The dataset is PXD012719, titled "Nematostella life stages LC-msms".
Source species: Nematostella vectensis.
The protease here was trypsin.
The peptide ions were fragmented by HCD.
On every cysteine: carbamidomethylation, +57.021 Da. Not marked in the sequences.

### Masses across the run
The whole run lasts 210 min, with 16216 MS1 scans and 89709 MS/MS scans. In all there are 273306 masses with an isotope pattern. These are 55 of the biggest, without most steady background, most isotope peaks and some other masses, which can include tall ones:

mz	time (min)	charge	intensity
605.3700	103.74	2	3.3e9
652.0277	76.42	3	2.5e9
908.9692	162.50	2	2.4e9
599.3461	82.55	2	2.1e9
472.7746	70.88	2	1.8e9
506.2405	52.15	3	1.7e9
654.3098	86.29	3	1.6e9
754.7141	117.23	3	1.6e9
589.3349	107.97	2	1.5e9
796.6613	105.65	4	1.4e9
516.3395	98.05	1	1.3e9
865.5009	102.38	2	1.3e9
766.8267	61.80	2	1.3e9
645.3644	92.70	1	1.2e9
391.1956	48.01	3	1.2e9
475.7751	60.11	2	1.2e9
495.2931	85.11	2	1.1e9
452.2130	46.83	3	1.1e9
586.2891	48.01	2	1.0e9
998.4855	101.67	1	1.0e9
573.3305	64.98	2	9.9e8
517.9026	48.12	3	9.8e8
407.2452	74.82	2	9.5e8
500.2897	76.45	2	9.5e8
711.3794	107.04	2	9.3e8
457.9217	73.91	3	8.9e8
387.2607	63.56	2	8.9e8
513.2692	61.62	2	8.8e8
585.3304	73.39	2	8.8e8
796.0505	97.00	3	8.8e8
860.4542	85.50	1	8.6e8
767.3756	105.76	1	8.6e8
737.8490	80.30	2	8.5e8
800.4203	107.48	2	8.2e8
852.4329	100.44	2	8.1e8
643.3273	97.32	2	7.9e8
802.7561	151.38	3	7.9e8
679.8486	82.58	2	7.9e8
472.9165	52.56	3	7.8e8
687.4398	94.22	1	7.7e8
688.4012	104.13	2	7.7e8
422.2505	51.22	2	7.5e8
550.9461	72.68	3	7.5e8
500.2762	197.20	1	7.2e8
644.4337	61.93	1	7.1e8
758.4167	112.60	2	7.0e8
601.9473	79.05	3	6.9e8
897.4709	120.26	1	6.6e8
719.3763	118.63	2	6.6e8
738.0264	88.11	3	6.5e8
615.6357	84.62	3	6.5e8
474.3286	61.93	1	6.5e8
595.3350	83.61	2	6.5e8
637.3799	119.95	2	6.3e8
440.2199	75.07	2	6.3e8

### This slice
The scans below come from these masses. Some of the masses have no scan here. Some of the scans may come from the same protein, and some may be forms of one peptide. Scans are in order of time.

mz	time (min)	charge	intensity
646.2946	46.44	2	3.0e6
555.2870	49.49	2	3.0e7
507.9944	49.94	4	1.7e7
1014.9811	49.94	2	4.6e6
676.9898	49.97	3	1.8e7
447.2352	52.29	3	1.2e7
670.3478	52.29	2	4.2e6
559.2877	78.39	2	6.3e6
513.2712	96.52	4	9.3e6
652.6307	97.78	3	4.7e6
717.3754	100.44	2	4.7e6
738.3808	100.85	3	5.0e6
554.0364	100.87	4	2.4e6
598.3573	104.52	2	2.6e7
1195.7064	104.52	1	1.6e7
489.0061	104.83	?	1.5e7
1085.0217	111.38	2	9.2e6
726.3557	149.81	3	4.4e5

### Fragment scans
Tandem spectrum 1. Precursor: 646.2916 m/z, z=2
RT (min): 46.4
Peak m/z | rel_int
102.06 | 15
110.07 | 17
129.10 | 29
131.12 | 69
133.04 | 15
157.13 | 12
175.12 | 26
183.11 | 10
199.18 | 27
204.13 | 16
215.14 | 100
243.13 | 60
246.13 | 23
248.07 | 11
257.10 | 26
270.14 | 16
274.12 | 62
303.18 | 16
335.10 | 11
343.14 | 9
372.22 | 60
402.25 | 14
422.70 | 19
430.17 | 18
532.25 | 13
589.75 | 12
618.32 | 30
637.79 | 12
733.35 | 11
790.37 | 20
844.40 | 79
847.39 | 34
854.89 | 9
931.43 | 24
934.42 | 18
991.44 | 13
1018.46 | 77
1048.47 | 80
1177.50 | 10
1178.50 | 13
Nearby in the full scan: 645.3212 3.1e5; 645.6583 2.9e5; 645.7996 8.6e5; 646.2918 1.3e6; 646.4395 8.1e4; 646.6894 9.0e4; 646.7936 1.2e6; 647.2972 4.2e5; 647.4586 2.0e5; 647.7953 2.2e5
Fragment ions: {"y2 +GK": 204.13, "y4 +PA": 372.22, "y5 +C": 532.25, "y8 +PNT": 844.40, "y8^2": 422.70, "y9 +S": 931.43, "y10 +S": 1018.46, "y11^2 +C": 589.75, "b2 +IC": 274.12, "y1-18": 129.10, "b3-18": 343.14, "b4-18": 430.17, "a2": 246.13, "int(CSS)": 335.10, "Imm-C(cam)": 133.04}
Proposed peptides:
  ICSSPNTCPAGK (confidence 0.99)

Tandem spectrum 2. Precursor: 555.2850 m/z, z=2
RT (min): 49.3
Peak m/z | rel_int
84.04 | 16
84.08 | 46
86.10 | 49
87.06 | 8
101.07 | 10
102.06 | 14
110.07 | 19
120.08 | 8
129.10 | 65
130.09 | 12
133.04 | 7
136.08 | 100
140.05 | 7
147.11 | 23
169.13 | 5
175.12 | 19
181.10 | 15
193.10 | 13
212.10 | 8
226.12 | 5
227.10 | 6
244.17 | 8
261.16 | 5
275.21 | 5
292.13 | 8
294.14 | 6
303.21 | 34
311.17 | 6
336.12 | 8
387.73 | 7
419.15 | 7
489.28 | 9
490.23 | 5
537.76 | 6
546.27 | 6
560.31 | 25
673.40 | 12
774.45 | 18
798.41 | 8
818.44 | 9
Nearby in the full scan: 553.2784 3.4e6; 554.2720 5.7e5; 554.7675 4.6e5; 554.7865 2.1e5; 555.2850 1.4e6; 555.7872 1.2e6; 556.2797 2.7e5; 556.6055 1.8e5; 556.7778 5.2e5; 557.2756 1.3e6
Fragment ions: {"y1 +R": 175.12, "y2 +K": 303.21, "y4 +AD": 489.28, "y5 +A": 560.31, "y6 +L": 673.40, "y7 +T": 774.45, "y7^2": 387.73, "b3 +DGY": 336.12, "b4-18": 419.15, "precursor-18^2": 546.27, "Imm-K-17": 84.08, "Imm-L/I": 86.10, "Imm-Y": 136.08}
Proposed peptides:
  DGYTLAADKR (confidence 0.99)

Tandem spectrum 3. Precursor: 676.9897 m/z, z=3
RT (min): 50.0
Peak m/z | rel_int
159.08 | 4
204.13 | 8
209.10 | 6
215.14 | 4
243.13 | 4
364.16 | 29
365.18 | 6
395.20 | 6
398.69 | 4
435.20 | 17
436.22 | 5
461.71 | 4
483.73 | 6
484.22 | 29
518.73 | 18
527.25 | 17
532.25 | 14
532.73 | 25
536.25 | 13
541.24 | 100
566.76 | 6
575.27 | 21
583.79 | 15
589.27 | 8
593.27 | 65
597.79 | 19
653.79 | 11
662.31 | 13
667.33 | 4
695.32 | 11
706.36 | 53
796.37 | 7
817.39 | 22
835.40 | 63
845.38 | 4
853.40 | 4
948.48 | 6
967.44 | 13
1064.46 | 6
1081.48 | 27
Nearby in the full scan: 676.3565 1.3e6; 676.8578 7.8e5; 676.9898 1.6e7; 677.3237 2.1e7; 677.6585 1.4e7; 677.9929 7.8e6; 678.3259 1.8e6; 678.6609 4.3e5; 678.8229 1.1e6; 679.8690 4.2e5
Fragment ions: {"y2 +GK": 204.13, "y3 +C": 364.16, "y4 +A": 435.20, "y5 +T": 536.25, "y6 +G": 593.27, "y7 +L": 706.36, "y8 +E": 835.40, "y9 +I": 948.48, "b2 +TG": 159.08, "b4 +VH": 395.20, "b6 +HY": 695.32, "b7 +T": 796.37, "b7^2": 398.69, "b8 +G": 853.40, "b9 +N": 967.44, "b9^2": 484.22, "b10 +N": 1081.48, "b10^2": 541.24, "b11^2 +I": 597.79, "b12^2 +E": 662.31, "y8-18": 817.39, "b10-17": 1064.46, "b10-17^2": 532.73, "b11-17^2": 589.27, "b12-17^2": 653.79, "a6": 667.33, "int(IE-28)": 215.14, "int(IE)": 243.13}
Proposed peptides:
  TGVHHYTGNNIELGTACGK (confidence 0.99)

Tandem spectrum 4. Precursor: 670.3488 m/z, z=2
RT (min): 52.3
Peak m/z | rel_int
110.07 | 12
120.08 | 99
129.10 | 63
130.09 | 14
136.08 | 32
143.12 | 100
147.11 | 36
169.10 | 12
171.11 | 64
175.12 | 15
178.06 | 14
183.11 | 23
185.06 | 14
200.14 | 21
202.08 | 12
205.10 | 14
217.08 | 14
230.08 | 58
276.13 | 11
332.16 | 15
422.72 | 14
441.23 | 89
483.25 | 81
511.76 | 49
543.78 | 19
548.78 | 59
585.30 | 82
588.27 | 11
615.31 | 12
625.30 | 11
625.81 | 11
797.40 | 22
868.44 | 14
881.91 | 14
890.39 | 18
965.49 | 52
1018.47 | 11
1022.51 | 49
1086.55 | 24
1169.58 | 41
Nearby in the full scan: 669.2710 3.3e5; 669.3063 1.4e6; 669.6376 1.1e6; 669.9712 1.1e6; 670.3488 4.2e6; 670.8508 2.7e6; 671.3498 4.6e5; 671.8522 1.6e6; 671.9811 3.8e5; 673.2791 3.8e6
Fragment ions: {"y1 +K": 147.11, "y6": 797.40, "y7 +A": 868.44, "y8 +P": 965.49, "y8^2": 483.25, "y9 +G": 1022.51, "y9^2": 511.76, "y10 +F": 1169.58, "y10^2": 585.30, "b2 +AV": 171.11, "y1-18": 129.10, "y1-17": 130.09, "a2": 143.12, "int(PA)": 169.10, "int(FG)": 205.10, "Imm-F": 120.08, "Imm-Y": 136.08}
Proposed peptides:
  AVFGPATEEYKK (confidence 0.99)

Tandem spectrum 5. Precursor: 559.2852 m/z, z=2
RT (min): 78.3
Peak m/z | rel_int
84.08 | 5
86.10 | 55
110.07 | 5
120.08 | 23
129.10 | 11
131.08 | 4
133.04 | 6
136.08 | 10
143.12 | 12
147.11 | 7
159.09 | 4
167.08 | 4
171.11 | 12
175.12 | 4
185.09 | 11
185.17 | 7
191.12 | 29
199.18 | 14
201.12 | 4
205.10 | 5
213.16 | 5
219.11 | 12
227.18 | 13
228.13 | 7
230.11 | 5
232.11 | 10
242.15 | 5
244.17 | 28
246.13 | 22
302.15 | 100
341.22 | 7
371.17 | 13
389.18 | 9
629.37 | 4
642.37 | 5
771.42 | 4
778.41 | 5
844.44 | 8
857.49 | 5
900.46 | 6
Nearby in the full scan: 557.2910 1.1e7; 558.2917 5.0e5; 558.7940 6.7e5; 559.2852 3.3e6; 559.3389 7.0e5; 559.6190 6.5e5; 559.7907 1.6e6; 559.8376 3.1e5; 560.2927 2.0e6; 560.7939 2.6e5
Fragment ions: {"y1 +K": 147.11, "y2 +P": 244.17, "y3 +P": 341.22, "y7": 844.44, "b3 +CIP": 371.17, "y1-18": 129.10, "a1": 133.04, "a2": 246.13, "Imm-K-17": 84.08, "Imm-L/I": 86.10, "Imm-F": 120.08}
Proposed peptides:
  CIPFVCPPK (confidence 0.55)

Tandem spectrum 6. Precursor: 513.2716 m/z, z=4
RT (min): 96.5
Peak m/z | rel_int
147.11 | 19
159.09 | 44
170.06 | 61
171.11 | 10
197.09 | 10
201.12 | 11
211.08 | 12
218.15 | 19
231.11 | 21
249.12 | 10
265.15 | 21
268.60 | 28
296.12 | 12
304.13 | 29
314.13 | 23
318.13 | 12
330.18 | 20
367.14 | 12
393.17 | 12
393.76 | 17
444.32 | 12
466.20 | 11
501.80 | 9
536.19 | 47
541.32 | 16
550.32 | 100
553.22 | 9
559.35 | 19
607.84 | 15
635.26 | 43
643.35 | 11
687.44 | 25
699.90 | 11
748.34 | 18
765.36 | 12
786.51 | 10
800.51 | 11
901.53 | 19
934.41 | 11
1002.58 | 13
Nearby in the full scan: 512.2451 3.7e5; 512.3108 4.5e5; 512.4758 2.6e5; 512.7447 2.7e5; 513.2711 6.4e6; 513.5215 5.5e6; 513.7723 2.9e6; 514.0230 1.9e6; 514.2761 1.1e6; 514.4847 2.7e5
Fragment ions: {"y1 +K": 147.11, "y2 +A": 218.15, "y4 +LL": 444.32, "y5 +D": 559.35, "y6 +K": 687.44, "y7 +V": 786.51, "y7^2": 393.76, "y8 +D": 901.53, "y9 +T": 1002.58, "y9^2": 501.80, "y10^2 +P": 550.32, "y11^2 +D": 607.84, "y12^2 +A": 643.35, "y13^2 +L": 699.90, "b5": 553.22, "y2-17": 201.12, "int(DPT-18)": 296.12, "int(DPT)": 314.13, "int(GGHD)": 367.14, "Imm-W": 159.09}
Proposed peptides:
  WGGHDVLADPTDVKDLLAK (confidence 0.99)

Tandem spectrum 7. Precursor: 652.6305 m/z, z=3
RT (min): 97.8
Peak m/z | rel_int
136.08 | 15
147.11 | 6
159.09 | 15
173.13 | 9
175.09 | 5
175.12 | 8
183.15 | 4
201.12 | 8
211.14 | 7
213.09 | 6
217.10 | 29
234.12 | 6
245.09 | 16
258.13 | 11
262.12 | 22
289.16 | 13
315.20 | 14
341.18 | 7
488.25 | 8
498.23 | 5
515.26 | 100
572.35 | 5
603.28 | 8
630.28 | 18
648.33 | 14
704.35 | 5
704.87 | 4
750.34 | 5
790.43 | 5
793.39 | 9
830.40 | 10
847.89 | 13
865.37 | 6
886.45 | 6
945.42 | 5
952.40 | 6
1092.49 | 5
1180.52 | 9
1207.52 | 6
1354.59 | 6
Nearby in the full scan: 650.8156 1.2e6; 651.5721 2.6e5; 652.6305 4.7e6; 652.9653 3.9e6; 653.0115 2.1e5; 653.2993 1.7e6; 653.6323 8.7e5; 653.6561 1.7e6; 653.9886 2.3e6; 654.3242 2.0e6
Fragment ions: {"y1 +R": 175.12, "y2 +N": 289.16, "y4 +PE": 515.26, "y4^2": 258.13, "y5 +D": 630.28, "y7 +SL": 830.40, "y8 +D": 945.42, "y9 +F": 1092.49, "y10 +D": 1207.52, "y11 +F": 1354.59, "y14^2 +PDK": 847.89, "b2 +FN": 262.12, "y4-17": 498.23, "b2-17": 245.09, "a2": 234.12, "int(SL-28)": 173.13, "int(SL)": 201.12, "int(PD)": 213.09, "int(PDK)": 341.18, "int(PDKF)": 488.25, "int(PDKFD)": 603.28, "int(PDKFDF)": 750.34}
Proposed peptides:
  FNPDKFDFDSLDPENR (confidence 0.99)

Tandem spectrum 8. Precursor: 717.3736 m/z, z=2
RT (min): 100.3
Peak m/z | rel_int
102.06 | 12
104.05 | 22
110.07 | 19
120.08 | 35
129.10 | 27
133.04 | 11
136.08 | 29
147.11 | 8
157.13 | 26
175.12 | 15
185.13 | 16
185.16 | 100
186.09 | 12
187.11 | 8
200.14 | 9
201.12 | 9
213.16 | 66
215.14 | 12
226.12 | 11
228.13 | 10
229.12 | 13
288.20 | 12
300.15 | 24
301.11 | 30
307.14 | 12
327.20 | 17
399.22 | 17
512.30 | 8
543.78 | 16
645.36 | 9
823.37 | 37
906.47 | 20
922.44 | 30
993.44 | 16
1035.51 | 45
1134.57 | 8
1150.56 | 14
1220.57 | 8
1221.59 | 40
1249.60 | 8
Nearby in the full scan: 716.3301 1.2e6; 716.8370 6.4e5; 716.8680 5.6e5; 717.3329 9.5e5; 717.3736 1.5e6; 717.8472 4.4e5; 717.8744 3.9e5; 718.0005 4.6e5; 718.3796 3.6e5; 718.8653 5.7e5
Fragment ions: {"y6": 823.37, "y7 +V": 922.44, "y8 +L": 1035.51, "y9 +D": 1150.56, "y10 +A": 1221.59, "b2 +VL": 213.16, "b4 +AD": 399.22, "b5 +L": 512.30, "a2": 185.16, "int(LA-28)": 157.13, "int(LA)": 185.13, "int(DL-28)": 201.12, "int(DL)": 229.12, "int(LAD)": 300.15, "Imm-C(cam)": 133.04, "Imm-Y": 136.08}
Proposed peptides:
  VLADLVCRPDYI (confidence 0.85)

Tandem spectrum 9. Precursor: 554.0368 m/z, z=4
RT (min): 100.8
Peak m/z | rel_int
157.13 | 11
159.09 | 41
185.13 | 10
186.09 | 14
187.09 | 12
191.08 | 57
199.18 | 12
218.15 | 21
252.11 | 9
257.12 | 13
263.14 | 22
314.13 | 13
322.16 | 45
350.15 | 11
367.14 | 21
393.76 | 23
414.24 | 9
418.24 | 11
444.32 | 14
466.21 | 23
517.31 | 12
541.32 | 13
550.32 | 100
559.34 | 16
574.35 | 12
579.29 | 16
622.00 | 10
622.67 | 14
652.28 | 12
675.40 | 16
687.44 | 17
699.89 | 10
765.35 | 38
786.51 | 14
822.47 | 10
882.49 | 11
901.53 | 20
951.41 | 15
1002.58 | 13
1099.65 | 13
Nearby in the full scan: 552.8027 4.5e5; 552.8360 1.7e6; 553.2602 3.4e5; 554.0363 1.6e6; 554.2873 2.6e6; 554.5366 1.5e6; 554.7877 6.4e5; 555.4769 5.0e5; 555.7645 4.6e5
Compared with scan 6, this peptide measures about 163.06 Da heavier. Recurring here: scan 6's y5, y6, y7, y7^2, y8, y9, y10^2 and y13^2.
Fragment ions: {"y2 +AK": 218.15, "y4 +LL": 444.32, "y5 +D": 559.34, "y6 +K": 687.44, "y7 +V": 786.51, "y7^2": 393.76, "y8 +D": 901.53, "y9 +T": 1002.58, "y10 +P": 1099.65, "y10^2": 550.32, "y13^2 +LAD": 699.89, "y18^3": 622.00, "b2 +YW": 350.15, "y10-18^2": 541.32, "a2": 322.16, "int(LA-28)": 157.13, "int(LA)": 185.13, "int(GGH)": 252.11, "int(DPT)": 314.13, "int(GGHD)": 367.14, "Imm-W": 159.09}
Proposed peptides:
  YWGGHDVLADPTDVKDLLAK (confidence 0.99)

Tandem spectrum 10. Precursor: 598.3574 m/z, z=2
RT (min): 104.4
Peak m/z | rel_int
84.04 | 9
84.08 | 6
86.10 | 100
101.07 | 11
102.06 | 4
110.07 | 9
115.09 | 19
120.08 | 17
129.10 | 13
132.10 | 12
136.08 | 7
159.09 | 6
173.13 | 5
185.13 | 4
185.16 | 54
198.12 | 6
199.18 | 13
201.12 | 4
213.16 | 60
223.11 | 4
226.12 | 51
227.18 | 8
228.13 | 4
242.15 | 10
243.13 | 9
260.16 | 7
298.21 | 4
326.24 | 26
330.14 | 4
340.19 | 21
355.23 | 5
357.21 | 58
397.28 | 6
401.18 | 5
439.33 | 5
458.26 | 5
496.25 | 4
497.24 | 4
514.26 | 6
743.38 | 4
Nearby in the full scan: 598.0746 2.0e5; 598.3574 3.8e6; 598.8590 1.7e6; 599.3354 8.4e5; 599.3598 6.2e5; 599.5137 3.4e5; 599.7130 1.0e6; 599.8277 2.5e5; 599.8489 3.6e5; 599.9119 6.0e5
Fragment ions: {"y1 +L": 132.10, "y2 +Q": 260.16, "y3 +P": 357.21, "y4 +T": 458.26, "b2 +LV": 213.16, "b3 +I": 326.24, "b4 +I": 439.33, "y2-18": 242.15, "y2-17": 243.13, "y3-17": 340.19, "a2": 185.16, "int(IA)": 185.13, "int(PQ-28)": 198.12, "int(II-28)": 199.18, "int(PQ)": 226.12, "int(II)": 227.18, "int(IIA)": 298.21, "int(NNT)": 330.14, "int(VIIA)": 397.28, "int(ANNT)": 401.18, "Imm-Q-17": 84.04, "Imm-L/I": 86.10, "Imm-Q": 101.07}
Proposed peptides:
  LVIIANNTPQL (confidence 0.99)

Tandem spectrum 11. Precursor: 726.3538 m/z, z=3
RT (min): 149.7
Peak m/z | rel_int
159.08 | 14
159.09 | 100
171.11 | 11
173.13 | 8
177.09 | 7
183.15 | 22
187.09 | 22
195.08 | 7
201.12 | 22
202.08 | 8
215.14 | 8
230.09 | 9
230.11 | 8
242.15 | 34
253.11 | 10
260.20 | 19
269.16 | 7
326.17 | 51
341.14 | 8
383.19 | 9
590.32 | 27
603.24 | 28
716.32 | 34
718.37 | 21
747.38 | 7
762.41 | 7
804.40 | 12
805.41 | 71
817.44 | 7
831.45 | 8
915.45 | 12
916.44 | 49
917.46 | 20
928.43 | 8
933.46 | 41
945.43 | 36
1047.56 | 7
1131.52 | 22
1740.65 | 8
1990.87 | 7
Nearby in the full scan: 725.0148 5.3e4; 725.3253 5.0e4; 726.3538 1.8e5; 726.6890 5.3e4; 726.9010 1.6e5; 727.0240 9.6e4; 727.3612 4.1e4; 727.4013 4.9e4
Fragment ions: {"y2 +LK": 260.20, "y5 +SQD": 590.32, "y6 +Q": 718.37, "y7 +S": 805.41, "y8 +Q": 933.46, "b3 +DPQ": 341.14, "b5 +DF": 603.24, "b6 +I": 716.32, "b8 +TQ": 945.43, "b9 +W": 1131.52, "y8-18": 915.45, "y8-17": 916.44, "b2-18": 195.08, "int(IT)": 215.14, "int(TQ)": 230.11, "int(IQ)": 242.15, "Imm-W": 159.09}
Proposed peptides:
  DPQDFITQWIQSQSQDLK (confidence 0.99)

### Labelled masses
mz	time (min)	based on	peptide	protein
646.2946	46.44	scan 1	ICSSPNTCPAGK	EGF-like domain-containing protein (A7RVN4)
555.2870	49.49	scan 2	DGYTLAADKR	EGF-like domain-containing protein (A7RVN4)
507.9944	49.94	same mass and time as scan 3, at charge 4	TGVHHYTGNNIELGTACGK	Large ribosomal subunit protein eL30 (A7RQD8)
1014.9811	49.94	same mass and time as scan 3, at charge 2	TGVHHYTGNNIELGTACGK	Large ribosomal subunit protein eL30 (A7RQD8)
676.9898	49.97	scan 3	TGVHHYTGNNIELGTACGK	Large ribosomal subunit protein eL30 (A7RQD8)
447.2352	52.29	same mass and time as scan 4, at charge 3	AVFGPATEEYKK	V-type proton ATPase subunit E (A7SAS6)
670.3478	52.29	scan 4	AVFGPATEEYKK	V-type proton ATPase subunit E (A7SAS6)
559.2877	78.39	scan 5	CIPFVCPPK (uncertain)	EGF-like domain-containing protein (A7RVN4), if the peptide is right
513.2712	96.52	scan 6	WGGHDVLADPTDVKDLLAK	Lipase (A7SL62)
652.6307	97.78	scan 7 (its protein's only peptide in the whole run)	FNPDKFDFDSLDPENR	Calponin-homology (CH) domain-containing protein (A7SHE6) (rests on one peptide)
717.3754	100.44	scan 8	VLADLVCRPDYI	Lipase (A7SL62)
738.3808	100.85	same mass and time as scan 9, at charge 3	YWGGHDVLADPTDVKDLLAK	Lipase (A7SL62)
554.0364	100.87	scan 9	YWGGHDVLADPTDVKDLLAK	Lipase (A7SL62)
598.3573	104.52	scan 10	LVIIANNTPQL	Large ribosomal subunit protein eL30 (A7RQD8)
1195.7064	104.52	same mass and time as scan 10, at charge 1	LVIIANNTPQL	Large ribosomal subunit protein eL30 (A7RQD8)
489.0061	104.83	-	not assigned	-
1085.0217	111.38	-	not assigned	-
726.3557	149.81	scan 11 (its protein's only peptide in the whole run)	DPQDFITQWIQSQSQDLK	DM2 domain-containing protein (A7RQW4) (rests on one peptide)

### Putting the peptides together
- Scans 1 and 2: 2 peptides of EGF-like domain-containing protein (NEMVEDRAFT_v1g182469, A7RVN4). These scans cover residues 76-87 and 339-348 of its 564 residues. Scan 5 may belong here too.
- Scans 3 and 10: 2 peptides of Large ribosomal subunit protein eL30 (NEMVEDRAFT_v1g180772, A7RQD8). These scans cover residues 45-55 and 69-87 of its 118 residues.
- Scans 6, 8 and 9: 3 peptides of Lipase (NEMVEDRAFT_v1g171796, A7SL62). These scans cover residues 259-270 and 357-376 of its 421 residues.